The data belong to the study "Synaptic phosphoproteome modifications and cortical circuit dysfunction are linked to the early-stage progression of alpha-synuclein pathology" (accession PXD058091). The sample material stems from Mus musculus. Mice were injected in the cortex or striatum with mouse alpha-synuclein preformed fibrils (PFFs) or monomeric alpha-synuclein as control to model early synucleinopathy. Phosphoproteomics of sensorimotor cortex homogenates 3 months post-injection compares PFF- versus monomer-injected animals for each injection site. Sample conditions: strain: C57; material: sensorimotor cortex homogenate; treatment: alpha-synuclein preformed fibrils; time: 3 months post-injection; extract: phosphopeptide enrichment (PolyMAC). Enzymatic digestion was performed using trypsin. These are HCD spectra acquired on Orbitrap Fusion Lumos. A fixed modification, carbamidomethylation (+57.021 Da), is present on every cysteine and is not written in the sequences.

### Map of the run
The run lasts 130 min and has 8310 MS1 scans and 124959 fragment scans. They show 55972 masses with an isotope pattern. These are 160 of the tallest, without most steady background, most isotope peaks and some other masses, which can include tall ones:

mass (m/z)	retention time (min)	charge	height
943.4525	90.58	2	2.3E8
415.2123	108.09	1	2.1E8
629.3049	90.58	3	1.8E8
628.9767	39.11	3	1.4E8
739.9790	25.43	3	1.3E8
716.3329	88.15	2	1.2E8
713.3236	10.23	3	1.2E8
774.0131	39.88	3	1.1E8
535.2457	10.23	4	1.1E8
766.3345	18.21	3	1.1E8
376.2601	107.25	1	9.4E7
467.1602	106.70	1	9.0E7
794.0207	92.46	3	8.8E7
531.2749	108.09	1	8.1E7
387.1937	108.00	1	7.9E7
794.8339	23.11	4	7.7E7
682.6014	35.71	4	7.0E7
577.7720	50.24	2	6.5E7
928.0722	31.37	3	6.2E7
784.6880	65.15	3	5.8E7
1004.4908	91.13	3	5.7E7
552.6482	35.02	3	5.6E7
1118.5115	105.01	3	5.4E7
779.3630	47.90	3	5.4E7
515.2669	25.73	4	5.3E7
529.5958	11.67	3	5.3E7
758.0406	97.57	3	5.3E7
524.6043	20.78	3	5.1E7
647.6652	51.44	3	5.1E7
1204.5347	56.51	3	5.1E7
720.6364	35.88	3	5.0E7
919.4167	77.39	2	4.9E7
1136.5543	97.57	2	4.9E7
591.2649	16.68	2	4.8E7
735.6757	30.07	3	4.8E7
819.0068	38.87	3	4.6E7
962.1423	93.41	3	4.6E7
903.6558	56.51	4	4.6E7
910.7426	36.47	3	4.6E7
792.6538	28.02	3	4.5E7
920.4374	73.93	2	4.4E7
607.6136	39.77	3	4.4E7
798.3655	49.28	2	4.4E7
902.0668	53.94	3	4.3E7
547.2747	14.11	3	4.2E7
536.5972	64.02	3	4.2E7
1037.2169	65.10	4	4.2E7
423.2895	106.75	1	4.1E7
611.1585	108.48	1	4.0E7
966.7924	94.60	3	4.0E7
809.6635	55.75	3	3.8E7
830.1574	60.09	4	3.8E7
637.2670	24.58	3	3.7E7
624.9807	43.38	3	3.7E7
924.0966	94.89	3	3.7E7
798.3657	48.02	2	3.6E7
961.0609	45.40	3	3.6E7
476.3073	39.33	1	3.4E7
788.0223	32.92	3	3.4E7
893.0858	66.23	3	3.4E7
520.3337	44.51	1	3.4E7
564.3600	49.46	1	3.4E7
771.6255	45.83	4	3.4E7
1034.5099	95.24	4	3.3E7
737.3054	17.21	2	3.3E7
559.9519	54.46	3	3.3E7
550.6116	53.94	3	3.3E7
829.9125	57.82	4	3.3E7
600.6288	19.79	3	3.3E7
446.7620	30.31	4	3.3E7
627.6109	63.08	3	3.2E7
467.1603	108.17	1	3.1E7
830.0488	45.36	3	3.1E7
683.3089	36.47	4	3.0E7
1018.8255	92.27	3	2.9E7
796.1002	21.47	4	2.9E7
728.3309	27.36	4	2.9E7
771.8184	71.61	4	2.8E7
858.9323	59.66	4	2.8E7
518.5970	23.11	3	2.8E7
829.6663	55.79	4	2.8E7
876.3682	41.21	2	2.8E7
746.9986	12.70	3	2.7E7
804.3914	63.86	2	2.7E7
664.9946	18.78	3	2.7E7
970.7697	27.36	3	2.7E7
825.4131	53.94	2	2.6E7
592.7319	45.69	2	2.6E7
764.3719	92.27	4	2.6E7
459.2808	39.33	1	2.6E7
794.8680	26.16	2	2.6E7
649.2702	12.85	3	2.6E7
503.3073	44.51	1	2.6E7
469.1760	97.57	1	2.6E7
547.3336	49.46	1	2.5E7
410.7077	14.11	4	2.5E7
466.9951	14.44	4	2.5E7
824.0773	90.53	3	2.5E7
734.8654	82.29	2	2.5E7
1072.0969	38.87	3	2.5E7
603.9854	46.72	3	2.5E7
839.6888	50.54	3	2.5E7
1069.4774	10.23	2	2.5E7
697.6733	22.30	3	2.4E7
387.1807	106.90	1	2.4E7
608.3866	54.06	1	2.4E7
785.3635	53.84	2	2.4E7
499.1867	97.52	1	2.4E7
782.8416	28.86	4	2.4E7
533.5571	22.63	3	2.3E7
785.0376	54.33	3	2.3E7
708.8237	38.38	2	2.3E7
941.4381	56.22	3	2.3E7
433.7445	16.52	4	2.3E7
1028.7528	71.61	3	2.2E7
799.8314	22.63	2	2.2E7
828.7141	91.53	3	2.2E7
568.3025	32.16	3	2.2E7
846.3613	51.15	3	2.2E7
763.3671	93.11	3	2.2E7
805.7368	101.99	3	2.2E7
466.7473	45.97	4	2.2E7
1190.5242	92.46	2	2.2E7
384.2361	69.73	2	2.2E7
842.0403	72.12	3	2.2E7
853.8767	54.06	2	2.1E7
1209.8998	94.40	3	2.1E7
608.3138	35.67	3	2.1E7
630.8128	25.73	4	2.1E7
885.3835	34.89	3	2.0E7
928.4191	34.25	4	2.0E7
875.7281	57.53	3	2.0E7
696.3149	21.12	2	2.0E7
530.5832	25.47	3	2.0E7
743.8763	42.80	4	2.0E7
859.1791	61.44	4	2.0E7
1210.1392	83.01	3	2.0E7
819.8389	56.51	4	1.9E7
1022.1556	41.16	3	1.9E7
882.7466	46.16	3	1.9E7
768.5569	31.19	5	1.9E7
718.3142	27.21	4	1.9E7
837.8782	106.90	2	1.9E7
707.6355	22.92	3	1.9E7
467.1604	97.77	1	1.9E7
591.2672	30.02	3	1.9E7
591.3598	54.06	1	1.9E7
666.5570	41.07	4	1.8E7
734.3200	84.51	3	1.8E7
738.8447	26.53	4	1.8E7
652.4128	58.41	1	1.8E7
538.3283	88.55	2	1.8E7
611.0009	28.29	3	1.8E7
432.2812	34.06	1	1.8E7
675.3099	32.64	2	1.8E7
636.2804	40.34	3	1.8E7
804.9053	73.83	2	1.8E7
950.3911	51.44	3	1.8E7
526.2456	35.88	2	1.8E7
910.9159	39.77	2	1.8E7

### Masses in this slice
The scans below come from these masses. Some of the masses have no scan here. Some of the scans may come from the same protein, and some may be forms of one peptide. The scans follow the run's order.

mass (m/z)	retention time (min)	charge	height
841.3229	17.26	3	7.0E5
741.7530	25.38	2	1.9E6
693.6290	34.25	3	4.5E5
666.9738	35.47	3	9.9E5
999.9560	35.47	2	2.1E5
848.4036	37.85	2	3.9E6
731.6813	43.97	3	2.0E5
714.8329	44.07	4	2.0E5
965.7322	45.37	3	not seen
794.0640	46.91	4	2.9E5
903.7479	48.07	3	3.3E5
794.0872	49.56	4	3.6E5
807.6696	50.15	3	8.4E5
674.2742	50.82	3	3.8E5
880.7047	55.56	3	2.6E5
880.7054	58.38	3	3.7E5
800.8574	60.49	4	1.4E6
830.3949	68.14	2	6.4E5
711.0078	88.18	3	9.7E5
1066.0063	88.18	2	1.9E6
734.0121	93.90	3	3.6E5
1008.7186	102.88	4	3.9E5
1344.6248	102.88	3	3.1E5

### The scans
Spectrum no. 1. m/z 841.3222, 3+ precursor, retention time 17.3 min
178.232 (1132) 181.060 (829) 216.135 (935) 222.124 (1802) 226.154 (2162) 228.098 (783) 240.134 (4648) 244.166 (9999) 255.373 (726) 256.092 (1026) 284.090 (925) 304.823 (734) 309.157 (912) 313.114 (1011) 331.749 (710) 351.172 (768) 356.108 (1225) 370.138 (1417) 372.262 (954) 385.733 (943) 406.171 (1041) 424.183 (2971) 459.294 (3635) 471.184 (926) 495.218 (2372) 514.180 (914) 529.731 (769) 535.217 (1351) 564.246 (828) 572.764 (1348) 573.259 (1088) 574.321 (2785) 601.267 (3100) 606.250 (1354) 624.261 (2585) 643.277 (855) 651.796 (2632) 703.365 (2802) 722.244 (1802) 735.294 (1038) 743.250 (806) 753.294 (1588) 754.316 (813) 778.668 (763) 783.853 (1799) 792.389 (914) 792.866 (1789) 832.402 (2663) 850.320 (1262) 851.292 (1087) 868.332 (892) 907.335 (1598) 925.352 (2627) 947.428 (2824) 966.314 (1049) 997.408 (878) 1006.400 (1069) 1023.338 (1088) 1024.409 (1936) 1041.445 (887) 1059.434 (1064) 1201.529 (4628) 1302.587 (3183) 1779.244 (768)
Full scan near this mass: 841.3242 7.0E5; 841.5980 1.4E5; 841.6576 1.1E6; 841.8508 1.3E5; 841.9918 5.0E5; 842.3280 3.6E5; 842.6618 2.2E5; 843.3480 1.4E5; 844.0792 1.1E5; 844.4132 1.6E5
Peaks accounted for: 244.166 [y2 +PK], 372.262 [y3 +K], 459.294 [y4 +S], 574.321 [y5 +D], 703.365 [y6 +E], 832.402 [y7 +E], 947.428 [y8 +D], 240.134 [b2 +[Gln->pyro-Glu]-QK], 722.244 [b6], 851.292 [b7 +E], 966.314 [b8 +D], 1023.338 [b9 +G], 226.154 [y2-H2O], 529.731 [y9-NH3^2], 572.764 [y10-H3PO4^2], 1201.529 [y11-H3PO4], 601.267 [y11-H3PO4^2], 1302.587 [y12-H3PO4], 651.796 [y12-H3PO4^2], 222.124 [b2-H2O], 309.157 [b3-H3PO4], 424.183 [b4-H3PO4], 495.218 [b5-H3PO4], 624.261 [b6-H3PO4], 753.294 [b7-H3PO4], 868.332 [b8-H3PO4], 925.352 [b9-H3PO4], 1024.409 [b10-H3PO4], 216.135 [internal-SK]
Call: [Gln->pyro-Glu]-QKS[Phospho]DAEEDGVTGS[Phospho]QDEEDSKPK (99%)
Protein: Calnexin (Canx, P35564)

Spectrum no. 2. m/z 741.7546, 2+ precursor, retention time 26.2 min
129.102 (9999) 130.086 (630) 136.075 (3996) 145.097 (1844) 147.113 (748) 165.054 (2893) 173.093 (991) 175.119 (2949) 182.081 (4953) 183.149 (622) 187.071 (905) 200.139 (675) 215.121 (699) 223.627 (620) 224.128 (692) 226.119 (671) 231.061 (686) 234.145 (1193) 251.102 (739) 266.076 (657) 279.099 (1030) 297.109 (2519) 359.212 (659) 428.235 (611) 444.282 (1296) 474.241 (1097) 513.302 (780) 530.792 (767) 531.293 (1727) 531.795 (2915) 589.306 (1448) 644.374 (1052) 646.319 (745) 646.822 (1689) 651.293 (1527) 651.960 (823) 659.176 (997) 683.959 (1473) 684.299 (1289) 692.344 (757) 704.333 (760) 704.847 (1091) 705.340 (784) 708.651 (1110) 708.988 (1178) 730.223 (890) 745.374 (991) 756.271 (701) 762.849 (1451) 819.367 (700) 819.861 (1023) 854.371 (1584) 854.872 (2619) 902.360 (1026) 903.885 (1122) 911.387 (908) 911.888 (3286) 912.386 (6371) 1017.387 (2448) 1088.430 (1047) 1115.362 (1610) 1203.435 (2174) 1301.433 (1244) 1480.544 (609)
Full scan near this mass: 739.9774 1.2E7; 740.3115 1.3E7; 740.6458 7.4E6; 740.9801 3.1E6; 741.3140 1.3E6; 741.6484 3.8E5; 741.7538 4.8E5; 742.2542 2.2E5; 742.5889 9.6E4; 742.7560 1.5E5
Peaks accounted for: 182.081 [y1 +Y], 297.109 [y2 +D], 359.212 [b3 +KVM], 474.241 [b4 +D], 756.271 [b6 +S[Phospho]D], 1115.362 [b9 +EDD], 1301.433 [b11 +AD], 279.099 [y2-H2O], 902.360 [b8-H3PO4], 1017.387 [b9-H3PO4], 1088.430 [b10-H3PO4], 1203.435 [b11-H3PO4], 136.075 [imm. Y]
Call: KVMDS[Phospho]DEDDADY (99%)
Protein: Programmed cell death protein 5 (Pdcd5, P56812)

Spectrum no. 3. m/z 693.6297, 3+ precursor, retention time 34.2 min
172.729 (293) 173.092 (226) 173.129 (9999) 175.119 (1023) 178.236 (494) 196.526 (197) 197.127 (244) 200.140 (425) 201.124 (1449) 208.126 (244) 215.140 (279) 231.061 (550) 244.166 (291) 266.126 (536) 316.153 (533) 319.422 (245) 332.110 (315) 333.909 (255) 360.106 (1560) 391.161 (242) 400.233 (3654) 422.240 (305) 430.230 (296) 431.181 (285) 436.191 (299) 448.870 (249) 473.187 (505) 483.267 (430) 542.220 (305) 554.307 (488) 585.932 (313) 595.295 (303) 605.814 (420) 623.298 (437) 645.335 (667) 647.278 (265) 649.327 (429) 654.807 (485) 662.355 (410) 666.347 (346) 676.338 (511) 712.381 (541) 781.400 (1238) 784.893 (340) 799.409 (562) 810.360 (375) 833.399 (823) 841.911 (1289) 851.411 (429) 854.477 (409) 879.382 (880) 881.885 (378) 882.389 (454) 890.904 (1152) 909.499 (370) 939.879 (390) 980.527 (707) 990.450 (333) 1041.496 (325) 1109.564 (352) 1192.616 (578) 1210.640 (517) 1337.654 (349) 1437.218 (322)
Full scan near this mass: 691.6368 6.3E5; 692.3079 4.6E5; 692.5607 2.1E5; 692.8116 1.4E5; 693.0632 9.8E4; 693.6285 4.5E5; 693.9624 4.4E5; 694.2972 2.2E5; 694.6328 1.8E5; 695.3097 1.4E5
Peaks accounted for: 175.119 [y1 +R], 400.233 [y3 +PQ], 810.360 [y7], 882.389 [y15^2], 939.879 [y16^2 +D], 201.124 [b2 +SI], 316.153 [b3 +D], 431.181 [b4 +D], 483.267 [y4-H3PO4], 554.307 [y5-H3PO4], 712.381 [y7-H3PO4], 799.409 [y8-H3PO4], 879.382 [y8-H2O], 654.807 [y12-H3PO4^2], 833.399 [y15-H3PO4^2], 890.904 [y16-H3PO4^2], 542.220 [b5-H2O], 173.129 [a2], 173.092 [internal-TA], 200.140 [internal-AK], 231.061 [internal-DD], 360.106 [internal-DDE]
Call: SIDDEIT[Phospho]EAKSGTAT[Phospho]PQR (60%) or SIDDEITEAKS[Phospho]GTAT[Phospho]PQR (35%)
Protein: 5'-AMP-activated protein kinase catalytic subunit alpha-1 (Prkaa1, Q5EG47)

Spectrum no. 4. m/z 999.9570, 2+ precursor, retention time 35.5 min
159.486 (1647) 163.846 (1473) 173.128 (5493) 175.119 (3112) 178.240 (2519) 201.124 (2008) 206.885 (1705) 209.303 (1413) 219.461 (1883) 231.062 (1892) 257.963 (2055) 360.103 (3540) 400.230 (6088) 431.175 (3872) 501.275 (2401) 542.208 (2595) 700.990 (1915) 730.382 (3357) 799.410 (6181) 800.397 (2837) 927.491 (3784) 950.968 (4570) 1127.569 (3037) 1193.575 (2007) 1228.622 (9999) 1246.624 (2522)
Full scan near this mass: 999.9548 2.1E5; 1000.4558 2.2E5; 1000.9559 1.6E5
Peaks accounted for: 175.119 [y1 +R], 400.230 [y3 +PQ], 501.275 [y4 +T], 730.382 [y7 +GTA], 201.124 [b2 +SI], 431.175 [b4 +DD], 799.410 [y8-H3PO4], 927.491 [y9-H3PO4], 1127.569 [y11-H3PO4], 1228.622 [y12-H3PO4], 542.208 [b5-H2O], 173.128 [a2], 950.968 [precursor-H3PO4^2], 231.062 [internal-DD], 360.103 [internal-DDE]
Call: SIDDEITEAKS[Phospho]GTATPQR (95%)
Protein: 5'-AMP-activated protein kinase catalytic subunit alpha-1 (Prkaa1, Q5EG47)

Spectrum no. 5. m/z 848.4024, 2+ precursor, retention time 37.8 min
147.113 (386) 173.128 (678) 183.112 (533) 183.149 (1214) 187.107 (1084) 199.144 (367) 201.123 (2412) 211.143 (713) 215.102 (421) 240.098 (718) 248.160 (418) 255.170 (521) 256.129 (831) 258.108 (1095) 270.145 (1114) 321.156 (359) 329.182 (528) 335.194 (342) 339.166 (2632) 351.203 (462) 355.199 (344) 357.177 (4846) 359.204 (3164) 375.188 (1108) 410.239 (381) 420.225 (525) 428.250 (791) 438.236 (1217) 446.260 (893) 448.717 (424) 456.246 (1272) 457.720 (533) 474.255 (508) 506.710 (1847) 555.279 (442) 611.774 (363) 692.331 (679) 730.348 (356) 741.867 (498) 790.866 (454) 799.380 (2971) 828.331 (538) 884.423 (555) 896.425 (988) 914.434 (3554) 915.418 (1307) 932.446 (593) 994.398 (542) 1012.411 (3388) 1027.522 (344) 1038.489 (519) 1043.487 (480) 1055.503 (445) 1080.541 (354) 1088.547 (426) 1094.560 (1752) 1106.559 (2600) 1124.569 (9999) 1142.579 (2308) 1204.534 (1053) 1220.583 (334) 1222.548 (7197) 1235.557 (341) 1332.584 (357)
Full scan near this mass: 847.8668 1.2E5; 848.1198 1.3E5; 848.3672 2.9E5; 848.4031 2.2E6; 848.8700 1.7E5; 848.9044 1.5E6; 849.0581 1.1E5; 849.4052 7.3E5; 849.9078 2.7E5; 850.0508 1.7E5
Peaks accounted for: 359.204 [y3 +PSR], 828.331 [y8], 1012.411 [y10 +PS], 506.710 [y10^2], 1222.548 [y12 +PL], 611.774 [y12^2], 201.123 [b2 +VT], 375.188 [b4 +SS], 474.255 [b5 +V], 730.348 [y8-H3PO4], 914.434 [y10-H3PO4], 994.398 [y10-H2O], 457.720 [y10-H3PO4^2], 1027.522 [y11-H3PO4], 1124.569 [y12-H3PO4], 1204.534 [y12-H2O], 183.112 [b2-H2O], 270.145 [b3-H2O], 357.177 [b4-H2O], 456.246 [b5-H2O], 173.128 [a2], 446.260 [a5], 183.149 [internal-PL-CO], 187.107 [internal-SV], 211.143 [internal-PL], 355.199 [internal-LPSG]
Call: VTSSVPLPSGGTSS[Phospho]PSR (70%) or VTSSVPLPSGGTS[Phospho]SPSR (10%) or VTSSVPLPSGGT[Phospho]SSPSR (5%)
Protein: Sorting nexin-17 (Snx17, Q8BVL3)

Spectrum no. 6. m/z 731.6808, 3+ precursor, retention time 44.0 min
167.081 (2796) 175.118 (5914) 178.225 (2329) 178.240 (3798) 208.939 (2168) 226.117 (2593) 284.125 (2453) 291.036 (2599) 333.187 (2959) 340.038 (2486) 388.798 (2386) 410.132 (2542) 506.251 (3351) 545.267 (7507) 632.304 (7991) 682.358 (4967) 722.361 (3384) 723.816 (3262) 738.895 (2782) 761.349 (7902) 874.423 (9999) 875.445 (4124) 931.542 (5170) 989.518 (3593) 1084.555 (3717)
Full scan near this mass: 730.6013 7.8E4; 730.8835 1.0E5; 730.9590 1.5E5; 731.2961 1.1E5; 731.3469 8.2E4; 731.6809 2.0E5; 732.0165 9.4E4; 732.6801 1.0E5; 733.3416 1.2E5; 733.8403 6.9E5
Peaks accounted for: 175.118 [y1 +R], 333.187 [y3 +AS], 545.267 [y5 +PD], 632.304 [y6 +S], 761.349 [y7 +E], 874.423 [y8 +L], 1084.555 [y10 +PL], 284.125 [internal-PDA]
Call: SDSQQAVKS[Phospho]PPLLESPDASR with an M+1 precursor (65%) or SDS[Phospho]QQAVKSPPLLESPDASR with an M+1 precursor (10%) or S[Phospho]DSQQAVKSPPLLESPDASR with an M+1 precursor (10%)
Protein: Sorting nexin-17 (Snx17, Q8BVL3)

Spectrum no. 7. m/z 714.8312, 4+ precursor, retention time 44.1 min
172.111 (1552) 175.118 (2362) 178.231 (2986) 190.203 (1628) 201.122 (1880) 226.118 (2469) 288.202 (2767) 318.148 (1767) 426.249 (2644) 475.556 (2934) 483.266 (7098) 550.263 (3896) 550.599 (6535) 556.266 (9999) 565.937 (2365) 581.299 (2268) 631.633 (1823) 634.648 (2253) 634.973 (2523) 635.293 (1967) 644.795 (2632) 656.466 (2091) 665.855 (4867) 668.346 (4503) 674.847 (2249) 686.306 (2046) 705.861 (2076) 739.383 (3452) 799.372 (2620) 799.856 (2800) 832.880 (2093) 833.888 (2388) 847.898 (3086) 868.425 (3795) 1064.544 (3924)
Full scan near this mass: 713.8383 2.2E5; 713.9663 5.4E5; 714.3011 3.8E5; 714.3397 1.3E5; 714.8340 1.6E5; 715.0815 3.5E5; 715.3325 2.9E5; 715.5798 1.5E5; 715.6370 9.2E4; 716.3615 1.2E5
Peaks accounted for: 175.118 [y1 +R], 426.249 [y4 +PPG], 483.266 [y5 +G], 668.346 [y7 +GQ], 739.383 [y8 +A], 868.425 [y9 +E], 1064.544 [y11 +PV], 581.299 [y12^2 +P]
Call: ELHYGREESGEQLS[Phospho]PPVEAGQGPPGR (65%) or ELHYGREES[Phospho]GEQLSPPVEAGQGPPGR (20%)
Protein: Zinc finger and BTB domain containing 16 (Zbtb16, Q3UQ17)

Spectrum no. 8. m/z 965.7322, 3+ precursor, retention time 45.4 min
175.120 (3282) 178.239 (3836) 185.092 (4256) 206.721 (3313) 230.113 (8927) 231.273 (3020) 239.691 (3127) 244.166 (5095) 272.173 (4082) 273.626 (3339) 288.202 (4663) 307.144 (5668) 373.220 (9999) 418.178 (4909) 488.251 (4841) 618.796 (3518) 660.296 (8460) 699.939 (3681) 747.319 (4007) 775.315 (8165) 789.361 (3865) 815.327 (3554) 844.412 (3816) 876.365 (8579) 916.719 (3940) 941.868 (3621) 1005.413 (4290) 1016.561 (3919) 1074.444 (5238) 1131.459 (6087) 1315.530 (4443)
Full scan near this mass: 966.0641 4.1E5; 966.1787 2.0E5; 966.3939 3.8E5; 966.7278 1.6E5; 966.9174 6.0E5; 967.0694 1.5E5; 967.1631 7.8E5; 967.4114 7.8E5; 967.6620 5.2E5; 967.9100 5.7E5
Peaks accounted for: 175.120 [y1 +R], 272.173 [y2 +P], 373.220 [y3 +T], 488.251 [y4 +D], 660.296 [y6 +GD], 775.315 [y7 +D], 876.365 [y8 +T], 1005.413 [y9 +E], 1074.444 [y10-H3PO4], 1131.459 [y11-H3PO4], 185.092 [internal-PS]
Call: LPSS[Phospho]TDKEVVDTLSNGS[Phospho]ETDGDDTPR (20%) or LPS[Phospho]STDKEVVDTLSNGS[Phospho]ETDGDDTPR (15%) or LPSSTDKEVVDT[Phospho]LSNGS[Phospho]ETDGDDTPR (15%) or LPSSTDKEVVDTLS[Phospho]NGS[Phospho]ETDGDDTPR (10%)
Protein: Trafficking protein particle complex subunit 12 (Trappc12, Q8K2L8), if the peptide is right

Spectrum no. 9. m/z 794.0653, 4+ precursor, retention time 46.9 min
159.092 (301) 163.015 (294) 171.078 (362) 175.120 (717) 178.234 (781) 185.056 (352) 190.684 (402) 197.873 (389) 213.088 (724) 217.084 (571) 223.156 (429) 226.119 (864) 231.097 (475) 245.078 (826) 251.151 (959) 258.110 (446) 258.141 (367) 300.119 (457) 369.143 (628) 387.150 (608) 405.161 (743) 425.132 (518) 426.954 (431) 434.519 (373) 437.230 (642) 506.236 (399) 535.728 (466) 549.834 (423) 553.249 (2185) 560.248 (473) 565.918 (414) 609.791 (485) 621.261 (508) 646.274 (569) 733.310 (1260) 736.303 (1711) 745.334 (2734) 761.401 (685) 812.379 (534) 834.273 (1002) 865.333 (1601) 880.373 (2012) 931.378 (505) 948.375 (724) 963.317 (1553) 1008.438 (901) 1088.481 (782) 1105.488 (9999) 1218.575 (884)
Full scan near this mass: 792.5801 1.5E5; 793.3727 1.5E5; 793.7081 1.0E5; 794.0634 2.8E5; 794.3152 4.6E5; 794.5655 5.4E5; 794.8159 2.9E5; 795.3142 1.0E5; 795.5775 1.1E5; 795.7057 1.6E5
Peaks accounted for: 175.120 [y1 +R], 646.274 [y5], 733.310 [y6 +S], 880.373 [y7 +F], 1008.438 [y8 +Q], 1105.488 [y9 +P], 553.249 [y9^2], 1218.575 [y10 +I], 609.791 [y10^2], 251.151 [b2 +HL], 834.273 [b7], 963.317 [b8 +E], 506.236 [b5-H3PO4], 621.261 [b6-H3PO4], 736.303 [b7-H3PO4], 865.333 [b8-H3PO4], 223.156 [a2], 213.088 [internal-ET-H2O], 217.084 [internal-ES], 226.119 [internal-PQ], 231.097 [internal-ET], 245.078 [internal-ED], 405.161 [internal-ESST]
Call: HLGS[Phospho]EDDETNDEESSTEIPQFSSCSHR (90%)
Protein: Microtubule-associated serine/threonine-protein kinase 3 (Mast3, Q3U214)

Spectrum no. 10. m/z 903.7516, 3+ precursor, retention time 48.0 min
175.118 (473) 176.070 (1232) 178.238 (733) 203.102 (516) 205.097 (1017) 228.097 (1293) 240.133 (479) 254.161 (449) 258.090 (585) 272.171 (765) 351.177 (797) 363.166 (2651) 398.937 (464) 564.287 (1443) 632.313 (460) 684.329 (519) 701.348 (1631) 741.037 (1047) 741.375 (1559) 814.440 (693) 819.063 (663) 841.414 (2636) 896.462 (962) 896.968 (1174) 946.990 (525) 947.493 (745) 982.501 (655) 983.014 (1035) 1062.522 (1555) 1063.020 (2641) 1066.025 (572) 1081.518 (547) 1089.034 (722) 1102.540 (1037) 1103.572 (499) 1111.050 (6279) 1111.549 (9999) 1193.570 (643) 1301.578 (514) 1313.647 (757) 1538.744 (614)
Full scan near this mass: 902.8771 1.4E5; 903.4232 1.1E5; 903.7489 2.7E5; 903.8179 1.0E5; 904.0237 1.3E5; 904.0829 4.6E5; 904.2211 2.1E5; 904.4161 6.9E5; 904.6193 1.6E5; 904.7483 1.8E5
Peaks accounted for: 175.118 [y1 +R], 564.287 [y5], 701.348 [y6 +H], 351.177 [y6^2], 814.440 [y7 +L], 1313.647 [y12], 1538.744 [y15 +PGA], 896.462 [y17^2 +PR], 946.990 [y18^2 +T], 982.501 [y19^2 +A], 1062.522 [y20^2 +C], 1111.050 [y21^2 +P], 684.329 [y6-NH3], 1102.540 [y21-NH3^2], 228.097 [b3-H3PO4], 1081.518 [b22-H3PO4^2], 896.968 [y17^2+i], 947.493 [y18^2+i], 1063.020 [y20^2+i], 1111.549 [y21^2+i]
Call: SAS[Phospho]YPCATPRPGAPETTALHGGFQR (50%) or S[Phospho]ASYPCATPRPGAPETTALHGGFQR (45%) or SASY[Phospho]PCATPRPGAPETTALHGGFQR (5%)
Protein: Autophagy-related protein 9A (Atg9a, Q68FE2)

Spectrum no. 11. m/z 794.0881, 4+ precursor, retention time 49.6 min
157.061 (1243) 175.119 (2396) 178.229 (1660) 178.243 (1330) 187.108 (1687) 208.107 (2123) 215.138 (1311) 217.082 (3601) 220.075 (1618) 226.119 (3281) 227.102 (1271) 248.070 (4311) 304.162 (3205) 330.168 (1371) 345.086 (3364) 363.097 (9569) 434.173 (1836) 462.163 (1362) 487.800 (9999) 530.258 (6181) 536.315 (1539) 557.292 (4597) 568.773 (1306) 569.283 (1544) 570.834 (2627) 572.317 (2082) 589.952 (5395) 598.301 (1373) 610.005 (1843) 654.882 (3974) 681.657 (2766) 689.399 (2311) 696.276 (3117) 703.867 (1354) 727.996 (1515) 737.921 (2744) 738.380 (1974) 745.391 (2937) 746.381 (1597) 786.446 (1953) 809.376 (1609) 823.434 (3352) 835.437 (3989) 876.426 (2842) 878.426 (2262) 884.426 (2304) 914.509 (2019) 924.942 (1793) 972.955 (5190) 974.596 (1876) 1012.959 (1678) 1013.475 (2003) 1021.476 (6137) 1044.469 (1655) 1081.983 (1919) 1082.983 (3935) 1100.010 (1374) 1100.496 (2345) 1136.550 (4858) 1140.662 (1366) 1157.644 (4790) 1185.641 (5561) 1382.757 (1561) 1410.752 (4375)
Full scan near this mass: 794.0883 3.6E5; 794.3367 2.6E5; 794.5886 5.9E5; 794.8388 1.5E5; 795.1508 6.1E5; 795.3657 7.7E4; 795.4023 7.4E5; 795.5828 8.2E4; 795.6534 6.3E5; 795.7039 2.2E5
Peaks accounted for: 175.119 [y1 +R], 304.162 [y2 +E], 530.258 [y4 +PE], 745.391 [y6 +SK], 876.426 [y7 +M], 1136.550 [y9 +PY], 568.773 [y9^2], 972.955 [y16^2], 1021.476 [y17^2 +P], 248.070 [b2 +CS], 363.097 [b3 +D], 462.163 [b4 +V], 1012.959 [y17-NH3^2], 345.086 [b3-H2O], 220.075 [a2], 434.173 [a4], 330.168 [internal-SEL]
Call: CSDVSELSSS[Phospho]PPGPYHQEPYMSKPEER (35%) or CSDVSELS[Phospho]SSPPGPYHQEPYMSKPEER (25%) or CSDVS[Phospho]ELSSSPPGPYHQEPYMSKPEER (15%) or CSDVSELSS[Phospho]SPPGPYHQEPYMSKPEER (10%)
Protein: 5'-AMP-activated protein kinase subunit beta-1 (Prkab1, Q9R078)

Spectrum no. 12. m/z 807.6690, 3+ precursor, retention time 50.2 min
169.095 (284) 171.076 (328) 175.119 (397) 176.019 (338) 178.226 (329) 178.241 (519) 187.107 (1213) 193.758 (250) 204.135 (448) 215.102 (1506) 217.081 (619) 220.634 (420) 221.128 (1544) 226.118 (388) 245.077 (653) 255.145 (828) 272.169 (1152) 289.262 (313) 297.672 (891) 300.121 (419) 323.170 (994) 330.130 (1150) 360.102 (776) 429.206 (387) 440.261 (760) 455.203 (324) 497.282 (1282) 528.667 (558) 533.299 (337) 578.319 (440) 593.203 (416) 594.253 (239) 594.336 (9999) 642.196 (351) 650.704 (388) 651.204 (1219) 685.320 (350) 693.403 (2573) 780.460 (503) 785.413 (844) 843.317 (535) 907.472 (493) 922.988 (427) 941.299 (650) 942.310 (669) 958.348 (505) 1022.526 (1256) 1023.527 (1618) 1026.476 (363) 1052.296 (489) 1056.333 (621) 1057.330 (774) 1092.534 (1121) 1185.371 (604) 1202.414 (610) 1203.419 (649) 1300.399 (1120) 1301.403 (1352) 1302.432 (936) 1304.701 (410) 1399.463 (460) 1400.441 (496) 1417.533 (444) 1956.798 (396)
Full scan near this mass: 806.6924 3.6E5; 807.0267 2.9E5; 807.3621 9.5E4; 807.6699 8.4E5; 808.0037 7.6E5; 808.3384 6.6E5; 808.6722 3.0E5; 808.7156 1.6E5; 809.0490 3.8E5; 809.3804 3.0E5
Peaks accounted for: 175.119 [y1 +R], 272.169 [y2 +P], 440.261 [y4 +PA], 220.634 [y4^2], 497.282 [y5 +G], 594.336 [y6 +P], 297.672 [y6^2], 693.403 [y7 +V], 1022.526 [y10 +DVD], 941.299 [b8], 1056.333 [b9 +D], 528.667 [b9^2], 1185.371 [b10 +E], 1300.399 [b11 +D], 650.704 [b11^2], 1399.463 [b12 +V], 255.145 [y2-NH3], 455.203 [b4-H2O], 843.317 [b8-H3PO4], 958.348 [b9-H3PO4], 1202.414 [b11-H3PO4], 221.128 [a2], 169.095 [internal-PA], 187.107 [internal-DV-CO], 215.102 [internal-DV], 217.081 [internal-ED-CO], 226.118 [internal-GPA], 245.077 [internal-ED], 323.170 [internal-PGPA], 330.130 [internal-DVD], 360.102 [internal-DED], 942.310 [b8+i], 1057.330 [b9+i], 1203.419 [b11-H3PO4+i], 1301.403 [b11+i]
Call: TFSHS[Phospho]DGEDEDVDVDVPGPAPR (35%) or TFS[Phospho]HSDGEDEDVDVDVPGPAPR (35%) or T[Phospho]FSHSDGEDEDVDVDVPGPAPR (25%)
Protein: High affinity cAMP-specific and IBMX-insensitive 3',5'-cyclic phosphodiesterase 8A (Pde8a, O88502)

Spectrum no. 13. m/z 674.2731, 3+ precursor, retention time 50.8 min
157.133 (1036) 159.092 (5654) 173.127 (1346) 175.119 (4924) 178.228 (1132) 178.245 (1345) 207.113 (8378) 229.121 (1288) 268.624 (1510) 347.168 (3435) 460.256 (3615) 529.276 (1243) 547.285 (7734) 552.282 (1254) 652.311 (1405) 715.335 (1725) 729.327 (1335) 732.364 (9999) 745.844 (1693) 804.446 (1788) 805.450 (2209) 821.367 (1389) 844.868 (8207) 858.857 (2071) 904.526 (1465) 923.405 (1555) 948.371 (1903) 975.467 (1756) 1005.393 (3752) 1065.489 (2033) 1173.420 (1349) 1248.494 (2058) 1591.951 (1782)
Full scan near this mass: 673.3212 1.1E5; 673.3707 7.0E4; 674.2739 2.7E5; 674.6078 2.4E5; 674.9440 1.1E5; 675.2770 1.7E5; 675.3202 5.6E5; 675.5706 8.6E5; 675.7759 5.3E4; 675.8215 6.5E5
Peaks accounted for: 175.119 [y1 +R], 347.168 [y3 +GD], 460.256 [y4 +L], 547.285 [y5 +S], 732.364 [y7 +GQ], 975.467 [y9 +GW], 745.844 [y13^2], 529.276 [y5-H2O], 715.335 [y7-NH3], 844.868 [y15-H3PO4^2], 948.371 [b8-H3PO4], 1005.393 [b9-H3PO4], 1248.494 [b11-H3PO4], 207.113 [a2], 159.092 [imm. W]
Call: SFS[Phospho]EDREDGWGQSLGDR (90%) or S[Phospho]FSEDREDGWGQSLGDR (10%)
Protein: Microtubule-associated serine/threonine-protein kinase 3 (Mast3, Q3U214)

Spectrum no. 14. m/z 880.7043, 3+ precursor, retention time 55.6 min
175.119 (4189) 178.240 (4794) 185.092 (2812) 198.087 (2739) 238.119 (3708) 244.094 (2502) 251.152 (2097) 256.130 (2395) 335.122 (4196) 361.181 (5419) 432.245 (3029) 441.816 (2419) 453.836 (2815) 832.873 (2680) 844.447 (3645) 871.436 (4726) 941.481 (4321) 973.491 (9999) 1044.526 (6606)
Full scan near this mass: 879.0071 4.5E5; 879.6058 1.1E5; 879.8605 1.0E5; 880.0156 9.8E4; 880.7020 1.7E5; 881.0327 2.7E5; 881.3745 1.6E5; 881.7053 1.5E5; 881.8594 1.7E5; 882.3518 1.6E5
Peaks accounted for: 175.119 [y1 +R], 361.181 [y3 +GE], 844.447 [y7], 973.491 [y8 +E], 1044.526 [y9 +A]
Call: DSDQVAQSDGEES[Phospho]PAAEEQLLGER (35%) or DS[Phospho]DQVAQSDGEESPAAEEQLLGER (20%) or DSDQVAQS[Phospho]DGEESPAAEEQLLGER (5%)
Protein: Protein transport protein Sec31A (Sec31a, Q3UPL0), if the peptide is right

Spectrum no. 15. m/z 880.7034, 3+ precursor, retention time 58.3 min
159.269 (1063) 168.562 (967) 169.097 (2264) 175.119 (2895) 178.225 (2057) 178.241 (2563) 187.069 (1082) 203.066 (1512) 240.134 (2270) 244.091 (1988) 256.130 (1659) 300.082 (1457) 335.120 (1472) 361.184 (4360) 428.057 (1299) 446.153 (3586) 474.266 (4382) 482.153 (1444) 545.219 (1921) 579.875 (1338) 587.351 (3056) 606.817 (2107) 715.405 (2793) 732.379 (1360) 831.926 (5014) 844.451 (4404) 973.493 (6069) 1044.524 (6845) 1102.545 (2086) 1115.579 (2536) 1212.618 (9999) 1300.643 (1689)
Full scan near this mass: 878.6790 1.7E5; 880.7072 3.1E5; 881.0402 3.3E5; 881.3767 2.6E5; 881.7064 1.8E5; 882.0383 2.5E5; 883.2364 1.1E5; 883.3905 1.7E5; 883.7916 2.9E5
Peaks accounted for: 175.119 [y1 +R], 361.184 [y3 +GE], 474.266 [y4 +L], 587.351 [y5 +L], 715.405 [y6 +Q], 844.451 [y7 +E], 973.493 [y8 +E], 1044.524 [y9 +A], 1115.579 [y10 +A], 1212.618 [y11 +P], 606.817 [y11^2], 203.066 [b2 +DS], 446.153 [b4 +DQ], 545.219 [b5 +V], 300.082 [b3-H2O], 169.097 [internal-PA], 187.069 [internal-GE], 240.134 [internal-PAA], 244.091 [internal-DQ]
Call: DSDQVAQSDGEES[Phospho]PAAEEQLLGER (70%) or DSDQVAQS[Phospho]DGEESPAAEEQLLGER (30%)
Protein: Protein transport protein Sec31A (Sec31a, Q3UPL0)

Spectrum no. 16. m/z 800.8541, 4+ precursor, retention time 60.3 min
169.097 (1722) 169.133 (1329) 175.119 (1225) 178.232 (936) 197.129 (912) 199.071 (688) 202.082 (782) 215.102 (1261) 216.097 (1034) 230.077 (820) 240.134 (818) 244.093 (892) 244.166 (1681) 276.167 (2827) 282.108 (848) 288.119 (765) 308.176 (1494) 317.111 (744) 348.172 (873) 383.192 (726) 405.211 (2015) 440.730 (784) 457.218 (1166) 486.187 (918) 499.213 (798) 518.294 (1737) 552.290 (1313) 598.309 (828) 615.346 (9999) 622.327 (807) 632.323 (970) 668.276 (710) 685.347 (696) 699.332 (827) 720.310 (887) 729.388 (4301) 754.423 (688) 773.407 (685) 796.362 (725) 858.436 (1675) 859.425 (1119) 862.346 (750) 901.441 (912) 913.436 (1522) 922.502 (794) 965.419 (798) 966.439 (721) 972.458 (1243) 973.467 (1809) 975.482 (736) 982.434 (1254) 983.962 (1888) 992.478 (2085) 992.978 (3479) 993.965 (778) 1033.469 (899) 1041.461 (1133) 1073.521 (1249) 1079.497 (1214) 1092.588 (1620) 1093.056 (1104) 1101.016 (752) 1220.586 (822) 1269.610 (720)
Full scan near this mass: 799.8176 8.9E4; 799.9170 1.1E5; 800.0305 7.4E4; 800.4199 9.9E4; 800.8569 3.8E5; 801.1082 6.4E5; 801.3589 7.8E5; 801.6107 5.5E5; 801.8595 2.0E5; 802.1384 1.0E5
Peaks accounted for: 175.119 [y1 +R], 276.167 [y2 +T], 405.211 [y3 +E], 518.294 [y4 +L], 615.346 [y5 +P], 308.176 [y5^2], 729.388 [y6 +N], 858.436 [y7 +E], 1073.521 [y9 +TN], 1220.586 [y10 +F], 1041.461 [y17^2], 215.102 [b2 +VD], 992.478 [y17-H3PO4^2], 486.187 [b5-NH3], 699.332 [b7-H2O], 202.082 [internal-NS], 216.097 [internal-TN], 230.077 [internal-DN], 244.093 [internal-NE], 288.119 [internal-TGE], 317.111 [internal-DNS], 992.978 [y17-H3PO4^2+i]
Call: VDNSSLTGESEPQTRS[Phospho]PDFTNENPLETR (80%) or VDNSSLTGESEPQT[Phospho]RSPDFTNENPLETR (10%)
Protein: Sodium/potassium-transporting ATPase subunit alpha-1 (Atp1a1, Q8VDN2)

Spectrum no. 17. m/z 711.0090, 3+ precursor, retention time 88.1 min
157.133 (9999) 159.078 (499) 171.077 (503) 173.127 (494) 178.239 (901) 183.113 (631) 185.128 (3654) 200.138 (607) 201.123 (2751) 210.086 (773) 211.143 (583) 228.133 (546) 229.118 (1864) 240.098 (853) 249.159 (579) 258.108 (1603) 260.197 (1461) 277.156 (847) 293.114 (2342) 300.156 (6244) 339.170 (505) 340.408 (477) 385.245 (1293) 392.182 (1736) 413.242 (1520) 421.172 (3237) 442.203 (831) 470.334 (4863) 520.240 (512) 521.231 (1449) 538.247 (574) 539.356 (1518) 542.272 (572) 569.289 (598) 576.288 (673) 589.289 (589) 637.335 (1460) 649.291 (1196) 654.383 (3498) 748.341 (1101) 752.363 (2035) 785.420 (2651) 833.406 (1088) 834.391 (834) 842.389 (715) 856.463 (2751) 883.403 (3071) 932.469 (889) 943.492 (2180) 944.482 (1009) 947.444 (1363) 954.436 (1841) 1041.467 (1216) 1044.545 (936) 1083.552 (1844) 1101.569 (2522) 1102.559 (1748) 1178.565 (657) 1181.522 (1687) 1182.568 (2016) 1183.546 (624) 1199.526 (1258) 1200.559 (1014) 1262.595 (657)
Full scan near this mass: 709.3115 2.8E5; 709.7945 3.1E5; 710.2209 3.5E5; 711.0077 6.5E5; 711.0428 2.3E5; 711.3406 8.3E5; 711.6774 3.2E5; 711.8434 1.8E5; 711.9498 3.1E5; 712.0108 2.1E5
Peaks accounted for: 260.197 [y2 +LK], 470.334 [y4 +PL], 637.335 [y5 +S[Phospho]], 752.363 [y6 +D], 883.403 [y7 +M], 442.203 [y7^2], 954.436 [y8 +A], 1041.467 [y9 +S], 521.231 [y9^2], 1199.526 [y11 +GT], 185.128 [b2 +AI], 300.156 [b3 +D], 413.242 [b4 +I], 833.406 [b7 +YEQ], 932.469 [b8 +V], 539.356 [y5-H3PO4], 654.383 [y6-H3PO4], 785.420 [y7-H3PO4], 856.463 [y8-H3PO4], 943.492 [y9-H3PO4], 1044.545 [y10-H3PO4], 1101.569 [y11-H3PO4], 1181.522 [y11-H2O], 157.133 [a2], 385.245 [a4], 159.078 [internal-GT], 200.138 [internal-QV-CO], 201.123 [internal-ID-CO], 211.143 [internal-PL], 228.133 [internal-QV], 229.118 [internal-ID], 240.098 [internal-EQ-H2O], 249.159 [internal-IY-CO], 258.108 [internal-EQ], 277.156 [internal-IY], 293.114 [internal-YE], 392.182 [internal-DIY], 421.172 [internal-YEQ], 520.240 [internal-YEQV]
Call: AIDIYEQVGTSAMDS[Phospho]PLLK (99%)
Protein: Alpha-soluble NSF attachment protein (Napa, Q9DB05)

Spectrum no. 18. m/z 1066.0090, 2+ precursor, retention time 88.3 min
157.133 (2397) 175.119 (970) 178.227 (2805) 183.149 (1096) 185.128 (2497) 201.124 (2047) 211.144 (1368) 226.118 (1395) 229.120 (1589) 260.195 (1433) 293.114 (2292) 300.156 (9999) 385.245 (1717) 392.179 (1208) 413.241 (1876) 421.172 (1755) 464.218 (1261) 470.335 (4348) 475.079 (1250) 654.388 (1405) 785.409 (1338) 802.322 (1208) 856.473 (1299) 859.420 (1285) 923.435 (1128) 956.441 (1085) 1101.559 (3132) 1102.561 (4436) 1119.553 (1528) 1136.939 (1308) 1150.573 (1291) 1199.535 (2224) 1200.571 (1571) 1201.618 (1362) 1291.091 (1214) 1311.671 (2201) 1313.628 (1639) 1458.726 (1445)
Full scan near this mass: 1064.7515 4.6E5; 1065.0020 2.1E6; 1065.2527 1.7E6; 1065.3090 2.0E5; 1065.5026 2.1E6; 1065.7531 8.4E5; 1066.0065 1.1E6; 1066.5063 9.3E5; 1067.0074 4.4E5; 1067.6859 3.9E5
The same neutral mass as scan 17, at another charge and at about the same time. The peaks in common include that scan's b2, b3, b4, y2, y4 and y11.
Peaks accounted for: 260.195 [y2 +LK], 470.335 [y4 +PL], 1199.535 [y11], 185.128 [b2 +AI], 300.156 [b3 +D], 413.241 [b4 +I], 654.388 [y6-H3PO4], 856.473 [y8-H3PO4], 1101.559 [y11-H3PO4], 157.133 [a2], 385.245 [a4], 183.149 [internal-PL-CO], 201.124 [internal-ID-CO], 211.144 [internal-PL], 229.120 [internal-ID], 293.114 [internal-YE], 392.179 [internal-DIY], 421.172 [internal-YEQ]
Call: AIDIYEQVGTSAMDS[Phospho]PLLK (98%)
Protein: Alpha-soluble NSF attachment protein (Napa, Q9DB05)

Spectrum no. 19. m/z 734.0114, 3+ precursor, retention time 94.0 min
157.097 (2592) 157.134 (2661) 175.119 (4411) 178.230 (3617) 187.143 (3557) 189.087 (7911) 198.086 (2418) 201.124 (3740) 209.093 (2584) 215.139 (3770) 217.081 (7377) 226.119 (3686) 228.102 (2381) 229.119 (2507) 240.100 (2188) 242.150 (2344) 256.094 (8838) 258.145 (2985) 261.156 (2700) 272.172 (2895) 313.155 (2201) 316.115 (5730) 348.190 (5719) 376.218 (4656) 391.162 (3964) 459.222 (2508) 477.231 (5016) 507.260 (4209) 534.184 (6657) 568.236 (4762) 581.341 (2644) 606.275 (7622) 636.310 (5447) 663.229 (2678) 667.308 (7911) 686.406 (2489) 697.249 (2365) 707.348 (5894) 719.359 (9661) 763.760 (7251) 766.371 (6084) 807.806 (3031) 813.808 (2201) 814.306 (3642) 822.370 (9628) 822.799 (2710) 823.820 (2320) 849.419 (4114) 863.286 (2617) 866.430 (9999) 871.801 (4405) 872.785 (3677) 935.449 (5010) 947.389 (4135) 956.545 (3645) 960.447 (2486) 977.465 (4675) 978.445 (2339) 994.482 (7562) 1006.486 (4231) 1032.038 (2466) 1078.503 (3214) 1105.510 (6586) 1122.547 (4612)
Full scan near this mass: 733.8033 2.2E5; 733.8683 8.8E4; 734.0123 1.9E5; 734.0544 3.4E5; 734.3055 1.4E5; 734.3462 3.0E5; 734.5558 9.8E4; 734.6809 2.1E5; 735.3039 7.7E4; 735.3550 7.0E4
Peaks accounted for: 261.156 [y2 +NK], 348.190 [y3 +S], 477.231 [y4 +E], 606.275 [y5 +E], 719.359 [y6 +L], 866.430 [y7 +F], 994.482 [y8 +Q], 1122.547 [y9 +Q], 459.222 [y4-H2O], 977.465 [y8-NH3], 1105.510 [y9-NH3], 198.086 [b3-H3PO4], 568.236 [b7-H3PO4], 667.308 [b8-H3PO4], 766.371 [b9-H3PO4], 947.389 [b10-H2O]
Call: AGS[Phospho]PGSEVVTLQQFLEESNK (80%) or AGSPGS[Phospho]EVVTLQQFLEESNK (15%)
Protein: Girdin (Ccdc88a, Q5SNZ0)

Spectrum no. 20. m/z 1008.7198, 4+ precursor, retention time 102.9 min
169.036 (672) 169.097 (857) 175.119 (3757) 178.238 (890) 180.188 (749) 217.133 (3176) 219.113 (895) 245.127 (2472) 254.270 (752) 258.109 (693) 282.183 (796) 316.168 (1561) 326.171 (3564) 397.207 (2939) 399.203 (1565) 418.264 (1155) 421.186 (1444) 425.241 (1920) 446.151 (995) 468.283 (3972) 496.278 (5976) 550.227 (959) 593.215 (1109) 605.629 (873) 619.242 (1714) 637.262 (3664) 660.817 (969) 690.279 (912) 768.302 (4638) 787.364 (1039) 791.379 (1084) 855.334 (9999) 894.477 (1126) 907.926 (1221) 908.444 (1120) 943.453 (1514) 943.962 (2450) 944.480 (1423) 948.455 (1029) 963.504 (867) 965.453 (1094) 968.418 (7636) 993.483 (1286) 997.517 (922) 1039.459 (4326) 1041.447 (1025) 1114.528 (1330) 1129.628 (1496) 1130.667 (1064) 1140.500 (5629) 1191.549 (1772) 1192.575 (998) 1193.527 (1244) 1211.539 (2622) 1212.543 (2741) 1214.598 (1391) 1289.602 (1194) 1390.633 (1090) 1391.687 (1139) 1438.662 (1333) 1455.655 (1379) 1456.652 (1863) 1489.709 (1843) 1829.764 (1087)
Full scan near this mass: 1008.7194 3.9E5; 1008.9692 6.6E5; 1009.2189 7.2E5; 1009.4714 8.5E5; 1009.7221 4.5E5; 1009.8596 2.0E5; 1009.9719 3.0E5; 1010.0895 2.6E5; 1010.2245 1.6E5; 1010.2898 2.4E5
Peaks accounted for: 175.119 [y1 +R], 421.186 [y3 +MD], 550.227 [y4 +E], 637.262 [y5 +S], 768.302 [y6 +M], 855.334 [y7 +S], 968.418 [y8 +L], 1039.459 [y9 +A], 1140.500 [y10 +T], 1211.539 [y11 +A], 1455.655 [y13 +PF], 1829.764 [y17], 1212.543 [y33^3], 169.097 [b2 +AP], 282.183 [b3 +L], 397.207 [b4 +D], 496.278 [b5 +V], 1114.528 [b10], 787.364 [b14^2], 907.926 [b16^2 +IQ], 943.453 [b17^2 +A], 619.242 [y5-H2O], 1193.527 [y11-H2O], 791.379 [b8-H3PO4], 894.477 [b17-H3PO4^2], 468.283 [a5], 217.133 [internal-PF-CO], 219.113 [internal-FA], 245.127 [internal-PF], 316.168 [internal-PFA], 326.171 [internal-PLD], 425.241 [internal-PLDV], 943.962 [b17^2+i], 1456.652 [y13+i]
Call: APLDVPES[Phospho]PKPFSQIQAVFAGSDDPFATALSMSEMDR (85%) or APLDVPESPKPFS[Phospho]QIQAVFAGSDDPFATALSMSEMDR (10%)
Protein: Trafficking protein particle complex subunit 12 (Trappc12, Q8K2L8)

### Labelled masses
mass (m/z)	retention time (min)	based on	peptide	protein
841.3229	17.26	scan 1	[Gln->pyro-Glu]-QKS[Phospho]DAEEDGVTGS[Phospho]QDEEDSKPK	Canx
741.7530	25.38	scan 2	KVMDS[Phospho]DEDDADY	Pdcd5
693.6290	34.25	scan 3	SIDDEIT[Phospho]EAKSGTAT[Phospho]PQR (site uncertain)	Prkaa1
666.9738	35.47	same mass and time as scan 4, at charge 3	SIDDEITEAKS[Phospho]GTATPQR	Prkaa1
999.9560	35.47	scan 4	SIDDEITEAKS[Phospho]GTATPQR	Prkaa1
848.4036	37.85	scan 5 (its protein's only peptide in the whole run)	VTSSVPLPSGGTSS[Phospho]PSR (site uncertain)	Snx17 (rests on one peptide)
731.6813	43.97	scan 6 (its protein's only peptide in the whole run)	SDSQQAVKS[Phospho]PPLLESPDASR with an M+1 precursor (site uncertain)	Snx17 (rests on one peptide)
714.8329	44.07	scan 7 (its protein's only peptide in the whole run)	ELHYGREESGEQLS[Phospho]PPVEAGQGPPGR (site uncertain)	Zbtb16 (rests on one peptide)
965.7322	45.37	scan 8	LPSS[Phospho]TDKEVVDTLSNGS[Phospho]ETDGDDTPR (only a guess)	Trappc12, if the peptide is right
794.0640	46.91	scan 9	HLGS[Phospho]EDDETNDEESSTEIPQFSSCSHR	Mast3
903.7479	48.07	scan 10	SAS[Phospho]YPCATPRPGAPETTALHGGFQR (site uncertain)	Atg9a
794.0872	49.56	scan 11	CSDVSELSSS[Phospho]PPGPYHQEPYMSKPEER (site uncertain)	Prkab1
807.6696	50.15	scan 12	TFSHS[Phospho]DGEDEDVDVDVPGPAPR (site uncertain)	Pde8a
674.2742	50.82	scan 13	SFS[Phospho]EDREDGWGQSLGDR (site uncertain)	Mast3
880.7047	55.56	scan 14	DSDQVAQSDGEES[Phospho]PAAEEQLLGER (only a guess)	Sec31a, if the peptide is right
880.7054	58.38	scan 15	DSDQVAQSDGEES[Phospho]PAAEEQLLGER (site uncertain)	Sec31a
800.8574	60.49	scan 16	VDNSSLTGESEPQTRS[Phospho]PDFTNENPLETR (site uncertain)	Atp1a1
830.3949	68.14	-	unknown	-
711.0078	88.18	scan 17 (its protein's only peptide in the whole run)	AIDIYEQVGTSAMDS[Phospho]PLLK	Napa (rests on one peptide)
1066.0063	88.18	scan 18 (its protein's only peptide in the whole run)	AIDIYEQVGTSAMDS[Phospho]PLLK	Napa (rests on one peptide)
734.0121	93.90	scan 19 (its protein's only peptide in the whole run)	AGS[Phospho]PGSEVVTLQQFLEESNK (site uncertain)	Ccdc88a (rests on one peptide)
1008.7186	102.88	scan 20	APLDVPES[Phospho]PKPFSQIQAVFAGSDDPFATALSMSEMDR (site uncertain)	Trappc12
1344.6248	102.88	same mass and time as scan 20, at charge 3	APLDVPES[Phospho]PKPFSQIQAVFAGSDDPFATALSMSEMDR (site uncertain)	Trappc12

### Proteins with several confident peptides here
- Scans 5 and 6: 2 peptides of Sorting nexin-17 (Snx17, Q8BVL3). These scans cover residues 323-339 and 407-426 of its 470 residues.
- Scans 9 and 13: 2 peptides of Microtubule-associated serine/threonine-protein kinase 3 (Mast3, Q3U214). These scans cover residues 699-725 and 748-764 of its 1321 residues.